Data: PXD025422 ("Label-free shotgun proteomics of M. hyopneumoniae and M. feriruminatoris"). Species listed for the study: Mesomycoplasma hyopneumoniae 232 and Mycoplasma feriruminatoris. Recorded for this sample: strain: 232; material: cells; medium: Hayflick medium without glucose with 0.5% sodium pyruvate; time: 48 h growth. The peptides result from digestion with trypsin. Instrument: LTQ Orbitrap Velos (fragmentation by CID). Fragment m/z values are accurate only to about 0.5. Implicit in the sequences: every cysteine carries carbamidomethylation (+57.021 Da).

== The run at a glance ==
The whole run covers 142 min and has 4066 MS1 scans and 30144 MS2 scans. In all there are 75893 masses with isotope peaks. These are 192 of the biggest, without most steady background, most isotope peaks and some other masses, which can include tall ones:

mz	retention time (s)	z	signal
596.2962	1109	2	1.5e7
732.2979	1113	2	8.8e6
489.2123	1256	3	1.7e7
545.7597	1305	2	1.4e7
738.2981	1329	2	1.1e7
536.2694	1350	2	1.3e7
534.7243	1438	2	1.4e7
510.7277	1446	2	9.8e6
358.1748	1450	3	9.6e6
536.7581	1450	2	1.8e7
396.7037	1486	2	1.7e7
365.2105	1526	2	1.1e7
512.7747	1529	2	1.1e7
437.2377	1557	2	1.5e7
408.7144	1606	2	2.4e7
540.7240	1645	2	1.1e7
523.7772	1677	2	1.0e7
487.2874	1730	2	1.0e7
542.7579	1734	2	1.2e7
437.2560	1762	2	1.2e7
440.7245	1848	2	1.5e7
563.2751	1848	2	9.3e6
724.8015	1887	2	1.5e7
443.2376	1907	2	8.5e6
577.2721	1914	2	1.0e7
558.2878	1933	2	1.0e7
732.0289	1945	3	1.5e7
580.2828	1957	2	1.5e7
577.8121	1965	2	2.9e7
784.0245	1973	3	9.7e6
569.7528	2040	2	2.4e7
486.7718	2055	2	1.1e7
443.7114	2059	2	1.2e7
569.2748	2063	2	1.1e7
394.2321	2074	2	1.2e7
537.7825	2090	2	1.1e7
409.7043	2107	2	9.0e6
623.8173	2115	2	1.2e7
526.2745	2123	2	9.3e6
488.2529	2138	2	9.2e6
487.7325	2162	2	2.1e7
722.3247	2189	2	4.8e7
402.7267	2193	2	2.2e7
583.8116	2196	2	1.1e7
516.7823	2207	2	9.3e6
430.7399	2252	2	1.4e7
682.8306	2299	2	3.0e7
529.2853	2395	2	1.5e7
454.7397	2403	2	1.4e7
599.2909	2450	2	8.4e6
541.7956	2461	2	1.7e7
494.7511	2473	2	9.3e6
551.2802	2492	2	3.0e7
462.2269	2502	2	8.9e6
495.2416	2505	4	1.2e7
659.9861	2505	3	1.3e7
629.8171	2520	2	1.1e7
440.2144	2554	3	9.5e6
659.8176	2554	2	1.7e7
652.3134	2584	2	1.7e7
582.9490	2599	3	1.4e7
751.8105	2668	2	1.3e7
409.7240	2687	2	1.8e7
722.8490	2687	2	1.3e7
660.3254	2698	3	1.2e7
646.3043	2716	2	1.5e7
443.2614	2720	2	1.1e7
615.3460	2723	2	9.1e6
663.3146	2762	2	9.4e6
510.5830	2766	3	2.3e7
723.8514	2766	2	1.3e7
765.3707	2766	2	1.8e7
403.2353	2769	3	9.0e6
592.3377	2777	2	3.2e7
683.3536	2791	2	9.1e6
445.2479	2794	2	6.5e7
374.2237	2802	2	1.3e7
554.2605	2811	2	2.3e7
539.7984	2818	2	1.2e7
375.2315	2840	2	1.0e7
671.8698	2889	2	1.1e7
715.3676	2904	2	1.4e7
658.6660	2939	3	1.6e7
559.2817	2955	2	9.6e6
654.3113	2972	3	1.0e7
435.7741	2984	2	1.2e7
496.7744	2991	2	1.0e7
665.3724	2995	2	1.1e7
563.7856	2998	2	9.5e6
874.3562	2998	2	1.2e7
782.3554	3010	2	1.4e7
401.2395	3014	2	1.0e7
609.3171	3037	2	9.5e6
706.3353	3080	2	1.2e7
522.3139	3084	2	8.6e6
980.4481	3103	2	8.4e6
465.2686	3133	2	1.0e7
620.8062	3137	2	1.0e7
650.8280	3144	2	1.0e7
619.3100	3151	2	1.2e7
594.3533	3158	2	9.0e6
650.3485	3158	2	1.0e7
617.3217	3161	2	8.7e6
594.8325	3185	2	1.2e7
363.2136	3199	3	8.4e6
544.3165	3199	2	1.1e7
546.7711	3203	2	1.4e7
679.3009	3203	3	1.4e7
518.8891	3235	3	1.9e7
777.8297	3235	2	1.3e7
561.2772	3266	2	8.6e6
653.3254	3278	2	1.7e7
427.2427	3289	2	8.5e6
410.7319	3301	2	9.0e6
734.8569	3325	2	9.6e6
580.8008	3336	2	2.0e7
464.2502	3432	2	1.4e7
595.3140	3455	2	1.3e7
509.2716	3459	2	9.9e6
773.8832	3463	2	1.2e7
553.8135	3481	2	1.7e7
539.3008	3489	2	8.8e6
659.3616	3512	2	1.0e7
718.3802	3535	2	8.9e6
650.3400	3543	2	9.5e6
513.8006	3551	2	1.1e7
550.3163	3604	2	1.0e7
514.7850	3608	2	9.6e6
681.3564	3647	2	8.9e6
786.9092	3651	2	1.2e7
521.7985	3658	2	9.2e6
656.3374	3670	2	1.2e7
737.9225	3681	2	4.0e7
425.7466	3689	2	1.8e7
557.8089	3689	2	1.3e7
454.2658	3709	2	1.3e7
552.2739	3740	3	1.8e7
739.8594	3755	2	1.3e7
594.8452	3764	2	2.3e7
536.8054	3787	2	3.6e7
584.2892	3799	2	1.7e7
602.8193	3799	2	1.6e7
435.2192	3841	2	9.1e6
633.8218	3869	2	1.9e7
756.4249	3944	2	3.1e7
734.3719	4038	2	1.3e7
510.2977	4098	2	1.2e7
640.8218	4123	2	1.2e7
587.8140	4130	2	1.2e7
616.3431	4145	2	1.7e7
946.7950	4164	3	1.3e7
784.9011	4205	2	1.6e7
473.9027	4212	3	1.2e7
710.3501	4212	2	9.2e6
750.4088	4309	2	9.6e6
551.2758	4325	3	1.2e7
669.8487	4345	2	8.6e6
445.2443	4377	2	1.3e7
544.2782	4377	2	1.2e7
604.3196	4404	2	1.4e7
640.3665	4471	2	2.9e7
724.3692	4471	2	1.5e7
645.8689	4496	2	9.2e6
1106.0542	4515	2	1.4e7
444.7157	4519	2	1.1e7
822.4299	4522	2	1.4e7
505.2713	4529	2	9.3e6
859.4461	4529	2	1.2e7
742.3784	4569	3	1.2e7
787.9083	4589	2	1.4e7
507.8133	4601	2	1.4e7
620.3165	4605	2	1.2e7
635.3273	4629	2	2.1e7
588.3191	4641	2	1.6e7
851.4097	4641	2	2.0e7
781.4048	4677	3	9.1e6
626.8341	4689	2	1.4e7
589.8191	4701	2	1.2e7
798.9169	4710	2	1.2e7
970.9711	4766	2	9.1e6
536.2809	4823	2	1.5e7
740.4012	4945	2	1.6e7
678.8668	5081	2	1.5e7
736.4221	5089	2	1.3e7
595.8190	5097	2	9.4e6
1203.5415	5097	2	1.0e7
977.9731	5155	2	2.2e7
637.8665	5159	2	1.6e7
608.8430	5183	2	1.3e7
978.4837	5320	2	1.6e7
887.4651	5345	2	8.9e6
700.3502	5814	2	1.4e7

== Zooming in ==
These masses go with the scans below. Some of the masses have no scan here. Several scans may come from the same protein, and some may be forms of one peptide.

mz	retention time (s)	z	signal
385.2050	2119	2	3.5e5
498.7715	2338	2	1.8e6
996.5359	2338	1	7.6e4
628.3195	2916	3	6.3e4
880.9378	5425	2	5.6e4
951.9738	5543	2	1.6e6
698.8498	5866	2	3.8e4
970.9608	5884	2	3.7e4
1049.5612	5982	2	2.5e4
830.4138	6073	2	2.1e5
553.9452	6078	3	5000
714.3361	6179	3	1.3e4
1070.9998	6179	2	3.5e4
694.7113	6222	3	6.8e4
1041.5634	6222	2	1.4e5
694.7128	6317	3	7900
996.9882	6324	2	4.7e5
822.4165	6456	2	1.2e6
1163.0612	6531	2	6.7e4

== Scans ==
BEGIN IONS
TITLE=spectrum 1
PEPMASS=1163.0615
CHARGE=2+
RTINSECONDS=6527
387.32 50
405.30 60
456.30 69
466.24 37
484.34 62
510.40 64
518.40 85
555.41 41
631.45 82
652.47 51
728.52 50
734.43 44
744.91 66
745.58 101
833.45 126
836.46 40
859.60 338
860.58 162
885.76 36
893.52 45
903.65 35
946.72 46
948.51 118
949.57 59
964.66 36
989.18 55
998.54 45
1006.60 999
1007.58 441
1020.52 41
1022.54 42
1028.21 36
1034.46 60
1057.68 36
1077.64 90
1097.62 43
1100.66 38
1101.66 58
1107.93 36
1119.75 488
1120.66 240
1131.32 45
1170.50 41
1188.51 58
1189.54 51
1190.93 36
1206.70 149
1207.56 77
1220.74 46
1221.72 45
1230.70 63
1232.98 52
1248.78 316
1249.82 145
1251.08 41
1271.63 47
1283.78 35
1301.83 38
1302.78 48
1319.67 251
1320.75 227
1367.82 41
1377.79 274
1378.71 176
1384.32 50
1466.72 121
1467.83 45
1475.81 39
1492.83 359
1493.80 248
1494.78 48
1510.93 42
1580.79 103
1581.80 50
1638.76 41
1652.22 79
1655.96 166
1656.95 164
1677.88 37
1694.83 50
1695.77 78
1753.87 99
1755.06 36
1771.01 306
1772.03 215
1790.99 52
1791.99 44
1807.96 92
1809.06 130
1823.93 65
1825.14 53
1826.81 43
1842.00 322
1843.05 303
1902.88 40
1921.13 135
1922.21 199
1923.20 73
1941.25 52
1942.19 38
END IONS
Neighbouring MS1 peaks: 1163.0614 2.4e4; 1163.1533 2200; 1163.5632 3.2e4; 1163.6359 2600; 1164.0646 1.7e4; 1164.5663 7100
Sequence: LAEAVADYDEEIFNNLLEEK
Certainty: secure
Protein: Elongation factor G (fusA, Q601W8, Mesomycoplasma hyopneumoniae)
Peak labels:
ion	m/z
y3+ +EEK	405.30
y4+ +L	518.40
y5+ +L	631.45
y6+ +N	745.58
y7+ +N	859.60
y8+ +F	1006.60
y9+ +I	1119.75
y10+ +E	1248.78
y11+ +E	1377.79
y12+ +D	1492.83
y13+ +Y	1655.96
y14+ +D	1771.01
y15+ +A	1842.00
b5+	484.34
b6+ +A	555.41
b8+ +DY	833.45
b9+ +D	948.51
b10+ +E	1077.64
b11+ +E	1206.70
b12+ +I	1319.67
b13+ +F	1466.72
b14+ +N	1580.79
b15+ +N	1694.83
b16+ +L	1807.96
b17+ +L	1921.13
y3-H2O+	387.32
y6-NH3+	728.52
y9-H2O+	1101.66
y10-H2O+	1230.70
y12-NH3+	1475.81
y14-NH3+	1753.87
y15-H2O+	1823.93
b7-H2O+	652.47
b12-H2O+	1301.83
b15-NH3+	1677.88
b16-NH3+	1790.99
y7+ isotope	860.58
b9+ isotope	949.57
y8+ isotope	1007.58
y9+ isotope	1120.66
b11+ isotope	1207.56
y10+ isotope	1249.82
b12+ isotope	1320.75
y11+ isotope	1378.71
b13+ isotope	1467.83
y12+ isotope	1493.80
b14+ isotope	1581.80
y13+ isotope	1656.95
y14-NH3+ isotope	1755.06
y14+ isotope	1772.03
b16-NH3+ isotope	1791.99
y15+ isotope	1843.05

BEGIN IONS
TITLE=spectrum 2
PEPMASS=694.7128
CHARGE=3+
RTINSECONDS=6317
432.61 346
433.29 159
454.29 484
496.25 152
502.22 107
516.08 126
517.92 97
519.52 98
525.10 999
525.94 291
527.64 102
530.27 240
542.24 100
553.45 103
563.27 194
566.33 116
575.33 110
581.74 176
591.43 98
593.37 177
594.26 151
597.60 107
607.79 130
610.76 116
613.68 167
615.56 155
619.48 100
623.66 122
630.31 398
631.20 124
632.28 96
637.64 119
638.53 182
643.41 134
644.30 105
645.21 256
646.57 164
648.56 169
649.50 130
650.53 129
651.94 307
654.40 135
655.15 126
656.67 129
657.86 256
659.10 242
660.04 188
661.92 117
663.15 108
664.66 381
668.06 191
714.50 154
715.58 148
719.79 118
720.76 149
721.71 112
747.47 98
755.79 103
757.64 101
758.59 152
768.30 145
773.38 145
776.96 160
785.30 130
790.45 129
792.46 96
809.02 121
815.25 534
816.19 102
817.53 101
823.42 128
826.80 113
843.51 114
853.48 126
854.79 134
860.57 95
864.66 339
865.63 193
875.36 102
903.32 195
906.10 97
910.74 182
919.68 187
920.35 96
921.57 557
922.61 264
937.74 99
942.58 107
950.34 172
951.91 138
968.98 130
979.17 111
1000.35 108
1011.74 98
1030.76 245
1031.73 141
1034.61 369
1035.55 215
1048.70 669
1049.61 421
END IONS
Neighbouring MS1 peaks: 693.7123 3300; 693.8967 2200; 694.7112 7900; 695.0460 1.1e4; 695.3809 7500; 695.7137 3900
Sequence: MIDAVIDYLPSPVDVPPIK
Certainty: secure
Protein: Elongation factor G (fusA, Q601W8, Mesomycoplasma hyopneumoniae)
Peak labels:
ion	m/z
y4+	454.29
y5+ +V	553.45
y8+ +PVD	864.66
y10+ +PS	1048.70
y10++	525.10
y13++ +DYL	720.76
y15++ +VI	826.80
y17++ +DA	919.68
b5+	530.27
b6+ +I	643.41
b7+ +D	758.59
b8+ +Y	921.57
b9+ +L	1034.61
b15++	815.25
y8+ isotope	865.63
b8+ isotope	922.61
b9+ isotope	1035.55
y10+ isotope	1049.61

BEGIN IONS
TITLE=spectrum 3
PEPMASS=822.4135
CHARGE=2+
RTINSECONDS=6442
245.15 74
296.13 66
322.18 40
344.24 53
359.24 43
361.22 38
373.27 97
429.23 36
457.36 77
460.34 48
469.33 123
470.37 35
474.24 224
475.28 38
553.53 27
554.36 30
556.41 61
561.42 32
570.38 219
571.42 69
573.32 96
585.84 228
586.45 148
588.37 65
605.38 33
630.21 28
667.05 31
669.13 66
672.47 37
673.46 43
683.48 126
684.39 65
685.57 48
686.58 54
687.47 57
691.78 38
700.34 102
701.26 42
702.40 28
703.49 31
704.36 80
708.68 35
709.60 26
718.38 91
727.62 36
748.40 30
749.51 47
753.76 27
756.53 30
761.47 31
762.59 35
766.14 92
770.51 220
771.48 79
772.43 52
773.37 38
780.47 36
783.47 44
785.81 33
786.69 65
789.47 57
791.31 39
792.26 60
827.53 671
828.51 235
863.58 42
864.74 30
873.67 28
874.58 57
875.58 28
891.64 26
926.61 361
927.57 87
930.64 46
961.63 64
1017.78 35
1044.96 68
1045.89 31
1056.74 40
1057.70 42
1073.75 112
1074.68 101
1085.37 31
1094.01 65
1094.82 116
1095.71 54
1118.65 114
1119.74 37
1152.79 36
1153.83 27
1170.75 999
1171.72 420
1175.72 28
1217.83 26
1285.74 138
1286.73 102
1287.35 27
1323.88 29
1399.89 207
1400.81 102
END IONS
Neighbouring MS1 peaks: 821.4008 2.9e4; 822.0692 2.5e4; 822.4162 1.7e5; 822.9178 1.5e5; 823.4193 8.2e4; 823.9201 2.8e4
Sequence: IMNDPFVGSLTFFR
Certainty: secure
Protein: Elongation factor G (fusA, Q601W8, Mesomycoplasma hyopneumoniae)
Peak labels:
ion	m/z
y2+ +FR	322.18
y3+ +F	469.33
y4+ +T	570.38
y5+ +L	683.48
y6+ +S	770.51
y7+ +G	827.53
y8+ +V	926.61
y9+ +F	1073.75
y10+ +P	1170.75
y10++	585.84
y11+ +D	1285.74
y12+ +N	1399.89
y13++ +M	766.14
b2+ +IM	245.15
b3+ +N	359.24
b4+ +D	474.24
b6+ +PF	718.38
b8+ +VG	874.58
b9+ +S	961.63
b11+ +LT	1175.72
y10-H2O+	1152.79
b5-NH3+	554.36
a7+	789.47
b6-H2O+ or y12++	700.34
y3+ isotope	470.37
b4+ isotope	475.28
y5+ isotope	684.39
y6+ isotope	771.48
y7+ isotope	828.51
b8+ isotope	875.58
y8+ isotope	927.57
y10-H2O+ isotope	1153.83
y10+ isotope	1171.72
y11+ isotope	1286.73
y12+ isotope	1400.81

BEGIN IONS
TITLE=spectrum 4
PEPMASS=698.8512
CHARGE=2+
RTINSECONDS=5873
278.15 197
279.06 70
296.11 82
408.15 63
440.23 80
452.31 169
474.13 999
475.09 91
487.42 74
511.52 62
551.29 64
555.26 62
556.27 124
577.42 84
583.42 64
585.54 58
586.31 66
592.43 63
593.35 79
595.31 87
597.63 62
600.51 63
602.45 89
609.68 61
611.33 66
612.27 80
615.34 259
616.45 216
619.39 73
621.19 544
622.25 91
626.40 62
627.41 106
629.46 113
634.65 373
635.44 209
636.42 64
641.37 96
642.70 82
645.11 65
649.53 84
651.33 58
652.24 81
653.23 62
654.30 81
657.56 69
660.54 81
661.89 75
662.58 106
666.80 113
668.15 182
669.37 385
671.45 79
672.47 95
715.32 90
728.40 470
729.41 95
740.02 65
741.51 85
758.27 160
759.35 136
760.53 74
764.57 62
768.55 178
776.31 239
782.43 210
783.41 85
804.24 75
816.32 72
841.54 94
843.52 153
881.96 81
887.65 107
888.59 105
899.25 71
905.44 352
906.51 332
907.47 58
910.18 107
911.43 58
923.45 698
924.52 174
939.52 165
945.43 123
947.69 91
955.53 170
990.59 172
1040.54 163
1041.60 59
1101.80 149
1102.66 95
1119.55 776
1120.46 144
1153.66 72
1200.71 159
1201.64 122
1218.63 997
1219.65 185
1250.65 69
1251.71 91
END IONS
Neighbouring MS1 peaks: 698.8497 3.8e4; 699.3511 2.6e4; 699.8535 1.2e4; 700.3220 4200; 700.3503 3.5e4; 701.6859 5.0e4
Sequence: AATITGNFFPVVC
Certainty: secure
Protein: Elongation factor G (fusA, Q601W8, Mesomycoplasma hyopneumoniae)
Peak labels:
ion	m/z
y2+ +VC	278.15
y4+ +PV	474.13
y5+ +F	621.19
y6+ +F	768.55
y8+ +GN	939.52
y9+ +T	1040.54
y10+ +I	1153.66
b7+	629.46
b8+ +F	776.31
b9+ +F	923.45
b11+ +PV	1119.55
b12+ +V	1218.63
b5-H2O+	440.23
b7-H2O+	611.33
b7-NH3+	612.27
b9-H2O+	905.44
b12-H2O+	1200.71
y4+ isotope	475.09
y5+ isotope	622.25
b9+ isotope	924.52
y9+ isotope	1041.60
b11+ isotope	1120.46
b12+ isotope	1219.65

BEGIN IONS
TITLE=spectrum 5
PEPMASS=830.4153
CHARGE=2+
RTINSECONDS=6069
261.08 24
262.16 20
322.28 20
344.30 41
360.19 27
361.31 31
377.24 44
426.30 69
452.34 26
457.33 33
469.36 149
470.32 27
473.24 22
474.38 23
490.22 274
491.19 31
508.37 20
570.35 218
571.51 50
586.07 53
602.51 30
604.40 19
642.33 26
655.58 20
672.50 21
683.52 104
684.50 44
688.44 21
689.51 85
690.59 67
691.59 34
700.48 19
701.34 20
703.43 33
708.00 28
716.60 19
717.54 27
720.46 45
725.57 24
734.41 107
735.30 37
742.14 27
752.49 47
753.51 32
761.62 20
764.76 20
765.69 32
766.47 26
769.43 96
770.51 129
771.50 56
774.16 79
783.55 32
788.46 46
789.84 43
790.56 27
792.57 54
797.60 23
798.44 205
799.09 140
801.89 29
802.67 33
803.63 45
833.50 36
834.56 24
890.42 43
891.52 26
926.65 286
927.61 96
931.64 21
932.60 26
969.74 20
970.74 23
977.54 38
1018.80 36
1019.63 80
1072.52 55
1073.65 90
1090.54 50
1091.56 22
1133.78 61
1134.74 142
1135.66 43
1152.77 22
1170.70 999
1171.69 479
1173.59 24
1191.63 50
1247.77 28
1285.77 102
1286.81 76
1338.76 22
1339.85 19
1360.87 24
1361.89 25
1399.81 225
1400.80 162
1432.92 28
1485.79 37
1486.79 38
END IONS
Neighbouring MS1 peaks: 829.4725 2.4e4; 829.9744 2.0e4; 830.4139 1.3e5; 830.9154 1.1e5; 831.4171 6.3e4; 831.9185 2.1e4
Compared with scan 3, this peptide measures about 16.00 Da heavier. Recurring here: that scan's y3+, y5+, y6+, y8+, y9+, y10+, y11+ and y12+. Shifted by that mass: that scan's b4+ to 490.22, b6+ to 734.41, b8+ to 890.42, b9+ to 977.54, b11+ to 1191.63.
Sequence: IM[Oxidation]NDPFVGSLTFFR
Certainty: secure
Protein: Elongation factor G (fusA, Q601W8, Mesomycoplasma hyopneumoniae)
Peak labels:
ion	m/z
y2+ +FR	322.28
y3+ +F	469.36
y5+ +LT	683.52
y6+ +S	770.51
y8+ +VG	926.65
y9+ +F	1073.65
y10+ +P	1170.70
y11+ +D	1285.77
y12+ +N	1399.81
b4+	490.22
b6+ +PF	734.41
b7+ +V	833.50
b8+ +G	890.42
b9+ +S	977.54
b10+ +L	1090.54
b11+ +T	1191.63
b12+ +F	1338.76
b13+ +F	1485.79
y3-NH3+	452.34
y6-H2O+	752.49
y10-H2O+	1152.77
b4-NH3+	473.24
b10-H2O+	1072.52
b11-H2O+	1173.59
y4+ or b5-NH3+	570.35
y3+ isotope	470.32
b4+ isotope	491.19
y5+ isotope	684.50
b6+ isotope	735.30
y6+ isotope	771.50
b7+ isotope	834.56
b8+ isotope	891.52
y8+ isotope	927.61
b10+ isotope	1091.56
y10+ isotope	1171.69
y11+ isotope	1286.81
b12+ isotope	1339.85
y12+ isotope	1400.80
b13+ isotope	1486.79

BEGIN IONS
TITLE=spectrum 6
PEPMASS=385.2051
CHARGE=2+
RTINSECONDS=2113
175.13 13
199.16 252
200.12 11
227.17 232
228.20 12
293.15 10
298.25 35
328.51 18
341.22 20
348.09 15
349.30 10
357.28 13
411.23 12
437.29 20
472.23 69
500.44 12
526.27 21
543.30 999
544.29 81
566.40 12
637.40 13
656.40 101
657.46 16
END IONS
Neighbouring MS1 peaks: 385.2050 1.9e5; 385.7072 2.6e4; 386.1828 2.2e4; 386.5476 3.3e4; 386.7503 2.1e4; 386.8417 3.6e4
Sequence: ILAMHAN
Certainty: secure
Protein: Elongation factor G (fusA, Q601W8, Mesomycoplasma hyopneumoniae)
Peak labels:
ion	m/z
y3+ +HAN	341.22
y4+ +M	472.23
y5+ +A	543.30
y6+ +L	656.40
b2+ +IL	227.17
b3+ +A	298.25
b5+ +MH	566.40
b6+ +A	637.40
y5-NH3+	526.27
a2+	199.16
y5+ isotope	544.29
y6+ isotope	657.46

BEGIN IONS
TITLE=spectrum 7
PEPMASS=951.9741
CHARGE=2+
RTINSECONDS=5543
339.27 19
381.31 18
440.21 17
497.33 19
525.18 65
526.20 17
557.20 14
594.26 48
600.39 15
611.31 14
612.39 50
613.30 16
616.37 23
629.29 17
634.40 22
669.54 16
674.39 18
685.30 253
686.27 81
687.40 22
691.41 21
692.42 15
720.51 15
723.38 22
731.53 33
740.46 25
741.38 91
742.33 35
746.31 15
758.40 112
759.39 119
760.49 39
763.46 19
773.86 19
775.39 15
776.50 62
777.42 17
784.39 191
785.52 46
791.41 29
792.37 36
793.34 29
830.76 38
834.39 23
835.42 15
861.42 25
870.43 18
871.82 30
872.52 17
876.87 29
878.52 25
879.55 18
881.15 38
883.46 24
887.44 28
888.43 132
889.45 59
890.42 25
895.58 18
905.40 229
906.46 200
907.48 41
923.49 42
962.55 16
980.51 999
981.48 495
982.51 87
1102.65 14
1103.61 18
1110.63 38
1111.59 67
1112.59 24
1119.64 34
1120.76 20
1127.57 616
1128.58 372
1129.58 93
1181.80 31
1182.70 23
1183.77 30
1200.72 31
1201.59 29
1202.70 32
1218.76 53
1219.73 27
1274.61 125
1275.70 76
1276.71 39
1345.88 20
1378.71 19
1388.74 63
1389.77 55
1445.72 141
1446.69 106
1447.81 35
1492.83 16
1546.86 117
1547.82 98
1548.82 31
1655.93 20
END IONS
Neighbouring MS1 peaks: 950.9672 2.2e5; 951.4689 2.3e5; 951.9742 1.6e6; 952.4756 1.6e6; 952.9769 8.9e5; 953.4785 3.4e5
Compared with scan 4, this peptide measures about 506.25 Da heavier. Shared peaks include that scan's b8+, b9+, b11+ and b12+. Moved by the same mass: scan 4's y2+ to 784.39 (y7+ here), y4+ to 980.51 (y9+ here), y5+ to 1127.57 (y10+ here), y6+ to 1274.61 (y11+ here), y8+ to 1445.72 (y13+ here).
Sequence: AATITGNFFPVVCGSSFK
Certainty: secure
Protein: Elongation factor G (fusA, Q601W8, Mesomycoplasma hyopneumoniae)
Peak labels:
ion	m/z
y5+	525.18
y6+ +C	685.30
y7+ +V	784.39
y8+ +V	883.46
y9+ +P	980.51
y10+ +F	1127.57
y11+ +F	1274.61
y12+ +N	1388.74
y13+ +G	1445.72
y13++	723.38
y14+ +T	1546.86
y16++ +TI	881.15
b8+	776.50
b9+ +F	923.49
b11+ +PV	1119.64
b12+ +V	1218.76
b13+ +C	1378.71
y10-NH3+	1110.63
b7-NH3+	612.39
b8-H2O+	758.40
b8-NH3+	759.39
b9-H2O+	905.40
b12-H2O+	1200.72
y5+ isotope	526.20
b7-NH3+ isotope	613.30
y6+ isotope	686.27
b8-NH3+ isotope	760.49
b8+ isotope	777.42
y7+ isotope	785.52
y9+ isotope	981.48
b11+ isotope	1120.76
y10+ isotope	1128.58
b12+ isotope	1219.73
y11+ isotope	1275.70
y12+ isotope	1389.77
y13+ isotope	1446.69
y14+ isotope	1547.82

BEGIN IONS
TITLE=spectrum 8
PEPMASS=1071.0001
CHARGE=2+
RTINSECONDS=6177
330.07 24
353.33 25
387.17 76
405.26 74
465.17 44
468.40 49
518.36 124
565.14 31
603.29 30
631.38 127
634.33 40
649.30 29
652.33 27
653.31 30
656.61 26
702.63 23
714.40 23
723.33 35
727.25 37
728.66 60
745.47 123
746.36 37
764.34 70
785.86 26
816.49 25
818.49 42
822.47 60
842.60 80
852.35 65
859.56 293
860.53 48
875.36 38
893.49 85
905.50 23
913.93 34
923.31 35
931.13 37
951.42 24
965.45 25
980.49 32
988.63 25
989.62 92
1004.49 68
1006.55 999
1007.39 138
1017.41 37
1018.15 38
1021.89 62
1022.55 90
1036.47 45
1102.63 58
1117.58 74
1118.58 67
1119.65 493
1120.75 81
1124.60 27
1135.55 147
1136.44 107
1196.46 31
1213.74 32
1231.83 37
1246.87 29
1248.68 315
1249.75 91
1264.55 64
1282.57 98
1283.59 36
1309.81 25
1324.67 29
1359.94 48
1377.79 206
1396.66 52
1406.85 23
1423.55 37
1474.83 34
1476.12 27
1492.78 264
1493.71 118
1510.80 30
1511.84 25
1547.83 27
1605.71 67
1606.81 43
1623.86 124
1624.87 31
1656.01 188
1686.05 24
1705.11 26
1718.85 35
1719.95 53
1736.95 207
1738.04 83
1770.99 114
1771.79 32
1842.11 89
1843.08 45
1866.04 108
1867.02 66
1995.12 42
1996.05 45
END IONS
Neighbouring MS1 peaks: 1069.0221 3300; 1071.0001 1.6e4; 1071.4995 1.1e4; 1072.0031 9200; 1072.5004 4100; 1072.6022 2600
Against scan 1, the neutral mass is about 184.12 Da lighter. Recurring here: that scan's y8+, y9+, y10+, y11+, y12+, y13+, y14+ and y15+. Shifted by that mass: scan 1's b8+ to 649.30 (b6+ here), b9+ to 764.34 (b7+ here), b10+ to 893.49 (b8+ here), b11+ to 1022.55 (b9+ here), b12+ to 1135.55 (b10+ here).
Sequence: EAVADYDEEIFNNLLEEK
Certainty: secure
Protein: Elongation factor G (fusA, Q601W8, Mesomycoplasma hyopneumoniae)
Peak labels:
ion	m/z
y3+ +EEK	405.26
y4+ +L	518.36
y6+ +NL	745.47
y7+ +N	859.56
y8+ +F	1006.55
y9+ +I	1119.65
y10+ +E	1248.68
y11+ +E	1377.79
y12+ +D	1492.78
y13+ +Y	1656.01
y14+ +D	1770.99
y15+ +A	1842.11
b6+	649.30
b7+ +D	764.34
b8+ +E	893.49
b9+ +E	1022.55
b10+ +I	1135.55
b11+ +F	1282.57
b12+ +N	1396.66
b13+ +N	1510.80
b14+ +L	1623.86
b15+ +L	1736.95
b16+ +E	1866.04
y7-NH3+	842.60
y8-H2O+	988.63
y8-NH3+	989.62
y9-NH3+	1102.63
y12-H2O+	1474.83
b4-H2O+	353.33
b5-H2O+	468.40
b8-H2O+	875.36
b9-H2O+	1004.49
b10-H2O+	1117.58
b11-H2O+	1264.55
b14-H2O+	1605.71
b15-H2O+	1718.85
b15-NH3+	1719.95
y5+ or b6-H2O+	631.38
y7+ isotope	860.53
y8+ isotope	1007.39
y9+ isotope	1120.75
b10+ isotope	1136.44
y10+ isotope	1249.75
b11+ isotope	1283.59
b13+ isotope	1511.84
b14+ isotope	1624.87
b15+ isotope	1738.04
y15+ isotope	1843.08
b16+ isotope	1867.02

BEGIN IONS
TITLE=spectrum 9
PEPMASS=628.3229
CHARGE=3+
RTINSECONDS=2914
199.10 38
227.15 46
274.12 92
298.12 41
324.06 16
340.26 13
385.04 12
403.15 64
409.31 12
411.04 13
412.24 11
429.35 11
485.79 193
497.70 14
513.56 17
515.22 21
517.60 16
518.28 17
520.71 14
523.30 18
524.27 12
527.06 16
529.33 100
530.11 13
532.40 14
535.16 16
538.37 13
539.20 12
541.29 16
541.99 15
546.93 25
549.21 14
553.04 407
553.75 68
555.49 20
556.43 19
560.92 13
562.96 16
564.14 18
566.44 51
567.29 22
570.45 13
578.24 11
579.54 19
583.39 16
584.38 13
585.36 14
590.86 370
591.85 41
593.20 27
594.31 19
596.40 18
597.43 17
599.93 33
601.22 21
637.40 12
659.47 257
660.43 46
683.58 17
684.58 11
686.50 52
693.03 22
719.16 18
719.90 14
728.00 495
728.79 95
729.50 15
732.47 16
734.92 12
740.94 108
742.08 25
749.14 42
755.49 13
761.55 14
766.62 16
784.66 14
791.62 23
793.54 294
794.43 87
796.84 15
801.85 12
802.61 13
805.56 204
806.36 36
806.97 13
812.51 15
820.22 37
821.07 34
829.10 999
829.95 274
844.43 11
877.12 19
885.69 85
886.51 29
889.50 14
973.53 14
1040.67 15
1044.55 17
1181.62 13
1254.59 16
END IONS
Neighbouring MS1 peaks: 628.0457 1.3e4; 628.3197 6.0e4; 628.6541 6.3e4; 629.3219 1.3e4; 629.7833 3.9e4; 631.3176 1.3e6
Sequence: ILAMHANSREEIDEVR
Certainty: probable
Protein: Elongation factor G (fusA, Q601W8, Mesomycoplasma hyopneumoniae)
Peak labels:
ion	m/z
y2+ +VR	274.12
y3+ +E	403.15
y11++	659.47
y12++ +H	728.00
y12+++	485.79
y13++ +M	793.54
y13+++	529.33
y14++ +A	829.10
y14+++	553.04
y15++ +L	885.69
y15+++	590.86
b2+ +IL	227.15
b3+ +A	298.12
b13++	740.94
b14++ +E	805.56
a2+	199.10

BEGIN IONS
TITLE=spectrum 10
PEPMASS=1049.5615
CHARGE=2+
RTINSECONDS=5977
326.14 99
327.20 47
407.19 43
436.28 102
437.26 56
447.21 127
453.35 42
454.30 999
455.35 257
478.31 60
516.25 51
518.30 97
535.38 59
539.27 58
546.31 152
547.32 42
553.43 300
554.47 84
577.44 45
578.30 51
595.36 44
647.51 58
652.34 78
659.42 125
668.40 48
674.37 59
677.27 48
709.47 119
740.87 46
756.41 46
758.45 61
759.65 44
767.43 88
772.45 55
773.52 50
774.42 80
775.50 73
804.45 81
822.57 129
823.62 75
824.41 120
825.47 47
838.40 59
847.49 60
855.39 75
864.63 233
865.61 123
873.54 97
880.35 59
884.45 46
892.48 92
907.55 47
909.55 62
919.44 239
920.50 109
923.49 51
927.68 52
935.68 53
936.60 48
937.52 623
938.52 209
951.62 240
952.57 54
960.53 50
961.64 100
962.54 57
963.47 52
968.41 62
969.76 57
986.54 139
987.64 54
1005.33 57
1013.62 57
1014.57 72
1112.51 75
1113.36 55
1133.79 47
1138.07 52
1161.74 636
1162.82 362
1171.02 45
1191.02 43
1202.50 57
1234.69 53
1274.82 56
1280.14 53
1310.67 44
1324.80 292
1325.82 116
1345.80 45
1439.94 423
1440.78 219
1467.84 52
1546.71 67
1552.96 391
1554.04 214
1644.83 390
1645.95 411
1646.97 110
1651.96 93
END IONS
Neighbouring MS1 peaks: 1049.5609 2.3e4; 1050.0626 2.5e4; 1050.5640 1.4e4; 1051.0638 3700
Compared with scan 2, the neutral mass is about 15.99 Da heavier. Shared peaks include that scan's y4+, y5+ and y8+. Moved by the same mass: scan 2's b5+ to 546.31, b6+ to 659.42, b7+ to 774.42, b8+ to 937.52.
Sequence: M[Oxidation]IDAVIDYLPSPVDVPPIK
Certainty: secure
Protein: Elongation factor G (fusA, Q601W8, Mesomycoplasma hyopneumoniae)
Peak labels:
ion	m/z
y4+	454.30
y5+ +V	553.43
y6+ +D	668.40
y7+ +V	767.43
y8+ +P	864.63
y9+ +S	951.62
y11+ +LP	1161.74
y12+ +Y	1324.80
y13+ +D	1439.94
y14+ +I	1552.96
y15+ +V	1651.96
b4+	447.21
b5+ +V	546.31
b6+ +I	659.42
b7+ +D	774.42
b8+ +Y	937.52
b11+ +LPS	1234.69
b15+	1644.83
y4-H2O+	436.28
y5-H2O+	535.38
y8-NH3+	847.49
b7-H2O+	756.41
b8-H2O+	919.44
a5+	518.30
a8+	909.55
y4+ isotope	455.35
b5+ isotope	547.32
y5+ isotope	554.47
y8+ isotope	865.61
b8-H2O+ isotope	920.50
b8+ isotope	938.52
y9+ isotope	952.57
y11+ isotope	1162.82
y12+ isotope	1325.82
y13+ isotope	1440.78
y14+ isotope	1554.04
b15+ isotope	1645.95

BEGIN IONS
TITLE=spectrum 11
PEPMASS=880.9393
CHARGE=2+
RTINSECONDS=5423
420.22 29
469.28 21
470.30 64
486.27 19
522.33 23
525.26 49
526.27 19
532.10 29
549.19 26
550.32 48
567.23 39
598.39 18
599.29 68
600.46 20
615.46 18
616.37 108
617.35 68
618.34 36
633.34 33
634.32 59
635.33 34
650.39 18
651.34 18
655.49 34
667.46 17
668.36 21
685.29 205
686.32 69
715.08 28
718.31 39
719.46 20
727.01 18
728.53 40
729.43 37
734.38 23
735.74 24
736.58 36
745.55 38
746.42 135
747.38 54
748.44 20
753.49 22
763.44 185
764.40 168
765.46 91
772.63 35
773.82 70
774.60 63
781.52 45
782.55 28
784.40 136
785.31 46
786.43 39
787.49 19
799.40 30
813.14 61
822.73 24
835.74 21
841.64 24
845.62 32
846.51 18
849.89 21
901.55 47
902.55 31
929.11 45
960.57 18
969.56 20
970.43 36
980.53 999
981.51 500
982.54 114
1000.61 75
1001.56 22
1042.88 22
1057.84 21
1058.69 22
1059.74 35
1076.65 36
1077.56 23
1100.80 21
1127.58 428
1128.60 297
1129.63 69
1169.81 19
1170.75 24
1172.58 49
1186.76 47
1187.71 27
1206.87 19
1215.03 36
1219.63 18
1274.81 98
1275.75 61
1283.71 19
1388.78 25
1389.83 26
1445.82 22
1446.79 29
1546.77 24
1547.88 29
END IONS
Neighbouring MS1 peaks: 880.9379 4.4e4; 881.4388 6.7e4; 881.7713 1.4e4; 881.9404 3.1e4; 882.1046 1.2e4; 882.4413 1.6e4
Relative to scan 7, the neutral mass is about 142.07 Da lighter. Recurring here: that scan's y5+, y6+, y7+, y9+, y10+, y11+, y12+ and y14+. Shifted by that mass: scan 7's b8+ to 634.32 (b6+ here), b9+ to 781.52 (b7+ here), b12+ to 1076.65 (b10+ here).
Sequence: TITGNFFPVVCGSSFK
Certainty: secure
Protein: Elongation factor G (fusA, Q601W8, Mesomycoplasma hyopneumoniae)
Peak labels:
ion	m/z
y5+	525.26
y6+ +C	685.29
y7+ +V	784.40
y9+ +PV	980.53
y10+ +F	1127.58
y11+ +F	1274.81
y12+ +N	1388.78
y14+ +TG	1546.77
b6+	634.32
b7+ +F	781.52
b10+ +PVV	1076.65
y6-NH3+	668.36
b5-H2O+	469.28
b5-NH3+	470.30
b6-H2O+	616.37
b7-H2O+	763.44
b11-NH3+	1219.63
a7+	753.49
y5+ isotope	526.27
y6+ isotope	686.32
b7+ isotope	782.55
y7+ isotope	785.31
y9+ isotope	981.51
b10+ isotope	1077.56
y10+ isotope	1128.60
y12+ isotope	1389.83
y14+ isotope	1547.88

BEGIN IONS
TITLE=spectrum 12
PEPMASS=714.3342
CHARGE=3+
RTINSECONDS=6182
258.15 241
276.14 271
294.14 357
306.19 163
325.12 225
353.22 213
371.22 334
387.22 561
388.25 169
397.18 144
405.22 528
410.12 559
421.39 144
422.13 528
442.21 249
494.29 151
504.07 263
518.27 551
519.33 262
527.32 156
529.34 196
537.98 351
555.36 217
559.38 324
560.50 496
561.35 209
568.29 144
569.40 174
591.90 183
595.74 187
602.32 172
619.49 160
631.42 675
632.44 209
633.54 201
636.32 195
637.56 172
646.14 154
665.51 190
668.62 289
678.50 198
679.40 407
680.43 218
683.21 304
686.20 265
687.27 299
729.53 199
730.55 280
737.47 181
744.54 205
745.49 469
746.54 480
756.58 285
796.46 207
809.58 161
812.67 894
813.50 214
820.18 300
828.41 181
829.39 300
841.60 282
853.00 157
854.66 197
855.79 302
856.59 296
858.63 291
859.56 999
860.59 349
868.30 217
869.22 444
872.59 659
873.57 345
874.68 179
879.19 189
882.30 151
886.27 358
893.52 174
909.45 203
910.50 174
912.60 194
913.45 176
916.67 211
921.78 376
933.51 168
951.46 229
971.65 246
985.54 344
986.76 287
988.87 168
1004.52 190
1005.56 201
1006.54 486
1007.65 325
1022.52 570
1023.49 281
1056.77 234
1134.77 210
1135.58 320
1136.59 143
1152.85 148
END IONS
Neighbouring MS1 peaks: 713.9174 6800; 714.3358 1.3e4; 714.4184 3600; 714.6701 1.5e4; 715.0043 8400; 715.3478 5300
Same neutral mass as scan 8, at another charge and at about the same time. Shared peaks include that scan's b9+, b10+, y3+, y4+, y6+, y7+ and y8+.
Sequence: EAVADYDEEIFNNLLEEK
Certainty: secure
Protein: Elongation factor G (fusA, Q601W8, Mesomycoplasma hyopneumoniae)
Peak labels:
ion	m/z
y2+ +EK	276.14
y3+ +E	405.22
y4+ +L	518.27
y5+ +L	631.42
y6+ +N	745.49
y7+ +N	859.56
y8+ +F	1006.54
y9++ +I	560.50
y13++	828.41
y14++ +D	886.27
y15++ +A	921.78
b4+	371.22
b9+	1022.52
b10+ +I	1135.58
b10++	568.29
b14++	812.67
b15++ +L	869.22
b16++ +E	933.51
y2-H2O+	258.15
b4-H2O+	353.22
b10-H2O++	559.38
y5+ isotope	632.44
y7+ isotope	860.59
y8+ isotope	1007.65
b9+ isotope	1023.49
b10+ isotope	1136.59

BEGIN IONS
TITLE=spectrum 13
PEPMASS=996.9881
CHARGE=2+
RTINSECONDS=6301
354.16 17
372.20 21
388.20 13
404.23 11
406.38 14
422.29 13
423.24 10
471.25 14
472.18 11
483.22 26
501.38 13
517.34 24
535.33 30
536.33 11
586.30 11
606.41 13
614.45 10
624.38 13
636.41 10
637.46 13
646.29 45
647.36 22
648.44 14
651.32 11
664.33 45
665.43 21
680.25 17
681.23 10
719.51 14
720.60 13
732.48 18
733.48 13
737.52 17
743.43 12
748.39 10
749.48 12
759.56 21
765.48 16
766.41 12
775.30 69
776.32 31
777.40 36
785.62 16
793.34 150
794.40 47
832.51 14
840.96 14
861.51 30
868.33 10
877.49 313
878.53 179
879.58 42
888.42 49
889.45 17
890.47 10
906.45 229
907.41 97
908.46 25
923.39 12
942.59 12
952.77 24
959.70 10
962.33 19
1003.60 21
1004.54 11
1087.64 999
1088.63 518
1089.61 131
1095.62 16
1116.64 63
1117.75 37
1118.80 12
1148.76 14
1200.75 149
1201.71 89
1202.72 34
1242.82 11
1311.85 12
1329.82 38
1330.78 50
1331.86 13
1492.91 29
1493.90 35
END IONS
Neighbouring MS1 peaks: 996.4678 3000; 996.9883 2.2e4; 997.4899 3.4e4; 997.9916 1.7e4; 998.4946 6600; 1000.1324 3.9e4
Sequence: EEIEYEIPIPEDLFEK
Certainty: secure
Protein: Elongation factor G (fusA, Q601W8, Mesomycoplasma hyopneumoniae)
Peak labels:
ion	m/z
y7+	877.49
y9+ +PI	1087.64
y10+ +I	1200.75
y11+ +E	1329.82
y12+ +Y	1492.91
b3+ +EEI	372.20
b5+ +EY	664.33
b6+ +E	793.34
b7+ +I	906.45
b8+ +P	1003.60
b9+ +I	1116.64
y9-H2O++	535.33
b4-H2O+	483.22
b5-H2O+	646.29
b6-H2O+	775.30
b7-H2O+	888.42
b6+ isotope	794.40
y7+ isotope	878.53
b7-H2O+ isotope	889.45
b7+ isotope	907.41
b8+ isotope	1004.54
y9+ isotope	1088.63
b9+ isotope	1117.75
y10+ isotope	1201.71

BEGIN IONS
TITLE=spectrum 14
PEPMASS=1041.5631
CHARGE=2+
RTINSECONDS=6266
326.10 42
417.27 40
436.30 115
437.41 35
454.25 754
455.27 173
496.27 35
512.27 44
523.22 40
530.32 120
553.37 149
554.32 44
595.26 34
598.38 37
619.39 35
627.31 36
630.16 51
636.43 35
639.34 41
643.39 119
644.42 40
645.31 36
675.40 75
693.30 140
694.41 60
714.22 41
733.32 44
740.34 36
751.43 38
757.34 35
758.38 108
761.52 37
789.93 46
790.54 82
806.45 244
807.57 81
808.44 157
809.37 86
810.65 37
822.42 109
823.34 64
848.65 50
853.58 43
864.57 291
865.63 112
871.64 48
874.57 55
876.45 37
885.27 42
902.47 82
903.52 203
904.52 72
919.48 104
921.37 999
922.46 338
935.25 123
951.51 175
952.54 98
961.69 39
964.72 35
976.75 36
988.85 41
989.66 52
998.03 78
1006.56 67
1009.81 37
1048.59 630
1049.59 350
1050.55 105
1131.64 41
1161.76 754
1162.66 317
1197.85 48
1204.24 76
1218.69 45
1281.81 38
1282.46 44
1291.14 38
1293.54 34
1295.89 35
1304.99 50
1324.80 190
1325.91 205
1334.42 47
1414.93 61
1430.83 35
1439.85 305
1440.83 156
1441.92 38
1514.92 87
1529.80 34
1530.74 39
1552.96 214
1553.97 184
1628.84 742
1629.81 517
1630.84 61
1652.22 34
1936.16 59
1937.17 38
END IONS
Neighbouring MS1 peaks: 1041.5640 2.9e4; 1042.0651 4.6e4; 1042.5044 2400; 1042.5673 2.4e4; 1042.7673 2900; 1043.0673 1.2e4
The same neutral mass as scan 2, at another charge. Recurring here: scan 2's b6+, b7+, b8+, y4+, y5+, y8+, y10+ and y17++.
Sequence: MIDAVIDYLPSPVDVPPIK
Certainty: secure
Protein: Elongation factor G (fusA, Q601W8, Mesomycoplasma hyopneumoniae)
Peak labels:
ion	m/z
y4+	454.25
y5+ +V	553.37
y8+ +PVD	864.57
y9+ +S	951.51
y10+ +P	1048.59
y11+ +L	1161.76
y12+ +Y	1324.80
y13+ +D	1439.85
y14+ +I	1552.96
y17++ +DAV	919.48
b5+	530.32
b6+ +I	643.39
b7+ +D	758.38
b8+ +Y	921.37
b10+ +LP	1131.64
b11+ +S	1218.69
b14+ +PVD	1529.80
b15+ +V	1628.84
b18+ +PPI	1936.16
y4-H2O+	436.30
b5-H2O+	512.27
b7-H2O+	740.34
b8-H2O+	903.52
a9+	1006.56
y4-H2O+ isotope	437.41
y4+ isotope	455.27
y5+ isotope	554.32
b6+ isotope	644.42
y8+ isotope	865.63
b8-H2O+ isotope	904.52
b8+ isotope	922.46
y9+ isotope	952.54
y10+ isotope	1049.59
y11+ isotope	1162.66
y13+ isotope	1440.83
b14+ isotope	1530.74
y14+ isotope	1553.97
b15+ isotope	1629.81
b18+ isotope	1937.17

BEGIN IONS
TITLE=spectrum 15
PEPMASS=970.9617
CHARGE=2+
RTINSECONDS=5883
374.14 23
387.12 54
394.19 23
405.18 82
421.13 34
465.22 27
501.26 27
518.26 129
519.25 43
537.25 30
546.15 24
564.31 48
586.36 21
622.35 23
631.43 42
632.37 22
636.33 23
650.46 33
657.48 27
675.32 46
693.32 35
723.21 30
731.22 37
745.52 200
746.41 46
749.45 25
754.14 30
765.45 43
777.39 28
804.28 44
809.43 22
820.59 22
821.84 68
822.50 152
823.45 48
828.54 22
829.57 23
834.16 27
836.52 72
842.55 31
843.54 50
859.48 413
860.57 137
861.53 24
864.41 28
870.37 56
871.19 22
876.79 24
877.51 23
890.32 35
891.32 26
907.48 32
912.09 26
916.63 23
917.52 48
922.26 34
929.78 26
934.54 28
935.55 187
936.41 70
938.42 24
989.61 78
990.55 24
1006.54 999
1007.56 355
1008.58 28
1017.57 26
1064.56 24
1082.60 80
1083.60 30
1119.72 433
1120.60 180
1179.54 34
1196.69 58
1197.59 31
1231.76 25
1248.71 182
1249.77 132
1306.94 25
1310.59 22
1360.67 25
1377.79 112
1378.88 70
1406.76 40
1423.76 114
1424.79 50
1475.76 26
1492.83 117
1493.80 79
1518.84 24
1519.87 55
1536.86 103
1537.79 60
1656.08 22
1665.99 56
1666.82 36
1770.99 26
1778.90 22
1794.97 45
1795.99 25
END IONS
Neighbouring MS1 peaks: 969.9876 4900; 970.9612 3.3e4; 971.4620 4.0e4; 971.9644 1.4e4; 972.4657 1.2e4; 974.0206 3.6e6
Relative to scan 12, this peptide measures about 200.07 Da lighter. The peaks in common include scan 12's y3+, y4+, y5+, y6+, y7+, y8+ and y13++. Shifted by that mass: that scan's b9+ to 822.50 (b7+ here), b10+ to 935.55 (b8+ here).
Sequence: VADYDEEIFNNLLEEK
Certainty: secure
Protein: Elongation factor G (fusA, Q601W8, Mesomycoplasma hyopneumoniae)
Peak labels:
ion	m/z
y3+ +EEK	405.18
y4+ +L	518.26
y5+ +L	631.43
y6+ +N	745.52
y7+ +N	859.48
y8+ +F	1006.54
y9+ +I	1119.72
y10+ +E	1248.71
y11+ +E	1377.79
y12+ +D	1492.83
y13++ +Y	828.54
y14+ +D	1770.99
b5+	564.31
b6+ +E	693.32
b7+ +E	822.50
b8+ +I	935.55
b9+ +F	1082.60
b10+ +N	1196.69
b11+ +N	1310.59
b12+ +L	1423.76
b13+ +L	1536.86
b14+ +E	1665.99
b15+ +E	1794.97
y7-NH3+	842.55
y8-NH3+	989.61
y10-NH3+	1231.76
y12-NH3+	1475.76
b6-H2O+	675.32
b8-H2O+	917.52
b9-H2O+	1064.56
b10-NH3+	1179.54
b12-NH3+	1406.76
b13-H2O+	1518.84
b13-NH3+	1519.87
a8+	907.48
y4+ isotope	519.25
y5+ isotope	632.37
y6+ isotope	746.41
b7+ isotope	823.45
y7+ isotope	860.57
b8+ isotope	936.41
y8-NH3+ isotope	990.55
y8+ isotope	1007.56
b9+ isotope	1083.60
y9+ isotope	1120.60
b10+ isotope	1197.59
y10+ isotope	1249.77
y11+ isotope	1378.88
b12+ isotope	1424.79
y12+ isotope	1493.80
b13+ isotope	1537.79
b14+ isotope	1666.82
b15+ isotope	1795.99

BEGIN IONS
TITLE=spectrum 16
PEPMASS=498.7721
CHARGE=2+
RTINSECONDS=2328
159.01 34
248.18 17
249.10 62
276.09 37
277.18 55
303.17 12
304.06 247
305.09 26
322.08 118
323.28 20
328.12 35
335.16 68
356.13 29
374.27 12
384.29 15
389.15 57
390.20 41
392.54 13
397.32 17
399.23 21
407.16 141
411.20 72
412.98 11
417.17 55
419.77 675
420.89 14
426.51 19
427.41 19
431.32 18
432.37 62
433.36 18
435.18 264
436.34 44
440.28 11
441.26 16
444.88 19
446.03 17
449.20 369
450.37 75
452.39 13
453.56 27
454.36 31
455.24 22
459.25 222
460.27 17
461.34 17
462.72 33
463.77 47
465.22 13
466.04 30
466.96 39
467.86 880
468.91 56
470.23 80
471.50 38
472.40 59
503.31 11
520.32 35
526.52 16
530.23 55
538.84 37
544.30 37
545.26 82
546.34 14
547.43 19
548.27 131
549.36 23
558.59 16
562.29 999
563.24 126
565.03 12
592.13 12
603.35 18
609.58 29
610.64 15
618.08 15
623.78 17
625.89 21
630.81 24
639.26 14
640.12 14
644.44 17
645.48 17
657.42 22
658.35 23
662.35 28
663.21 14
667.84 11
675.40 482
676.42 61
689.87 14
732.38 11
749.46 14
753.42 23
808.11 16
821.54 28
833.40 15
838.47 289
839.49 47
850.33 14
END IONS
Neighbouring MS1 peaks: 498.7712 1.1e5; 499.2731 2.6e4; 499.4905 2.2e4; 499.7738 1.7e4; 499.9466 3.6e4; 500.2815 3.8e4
Sequence: GTYIINSTK
Certainty: secure
Protein: Elongation factor G (fusA, Q601W8, Mesomycoplasma hyopneumoniae)
Peak labels:
ion	m/z
y3+ +STK	335.16
y4+ +N	449.20
y5+ +I	562.29
y6+ +I	675.40
y7+ +Y	838.47
y7++	419.77
y8++ +T	470.23
b2+ +GT	159.01
b3+ +Y	322.08
b4+ +I	435.18
b5+ +I	548.27
b6+ +N	662.35
y5-H2O+	544.30
y5-NH3+	545.26
y6-H2O+	657.42
y6-NH3+	658.35
b3-H2O+	304.06
b4-H2O+	417.17
b5-H2O+	530.23
a4+	407.16
a5+	520.32
b4+ isotope	436.34
y4+ isotope	450.37
y5-NH3+ isotope	546.34
b5+ isotope	549.36
y5+ isotope	563.24
b6+ isotope	663.21
y6+ isotope	676.42
y7+ isotope	839.49

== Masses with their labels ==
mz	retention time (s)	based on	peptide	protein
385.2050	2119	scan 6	ILAMHAN	fusA
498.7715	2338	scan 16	GTYIINSTK	fusA
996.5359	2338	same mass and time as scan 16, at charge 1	GTYIINSTK	fusA
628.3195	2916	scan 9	ILAMHANSREEIDEVR	fusA
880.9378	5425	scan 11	TITGNFFPVVCGSSFK	fusA
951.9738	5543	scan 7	AATITGNFFPVVCGSSFK	fusA
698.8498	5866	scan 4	AATITGNFFPVVC	fusA
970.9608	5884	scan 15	VADYDEEIFNNLLEEK	fusA
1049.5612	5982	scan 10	M[Oxidation]IDAVIDYLPSPVDVPPIK	fusA
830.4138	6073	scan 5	IM[Oxidation]NDPFVGSLTFFR	fusA
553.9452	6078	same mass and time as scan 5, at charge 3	IM[Oxidation]NDPFVGSLTFFR	fusA
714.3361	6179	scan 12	EAVADYDEEIFNNLLEEK	fusA
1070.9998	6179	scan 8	EAVADYDEEIFNNLLEEK	fusA
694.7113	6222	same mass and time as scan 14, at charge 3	MIDAVIDYLPSPVDVPPIK	fusA
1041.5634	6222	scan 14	MIDAVIDYLPSPVDVPPIK	fusA
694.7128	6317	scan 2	MIDAVIDYLPSPVDVPPIK	fusA
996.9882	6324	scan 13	EEIEYEIPIPEDLFEK	fusA
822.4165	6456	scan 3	IMNDPFVGSLTFFR	fusA
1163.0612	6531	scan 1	LAEAVADYDEEIFNNLLEEK	fusA

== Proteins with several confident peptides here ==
- Scans 1, 2, 3, 4, 5, 6, 7, 8, 9, 10, 11, 12, 13, 14, 15 and 16: 12 peptides of Elongation factor G (fusA, Q601W8, Mesomycoplasma hyopneumoniae). These scans cover residues 191-206, 214-233, 246-263, 270-288, 313-326, 335-343 and 352-367 of its 694 residues.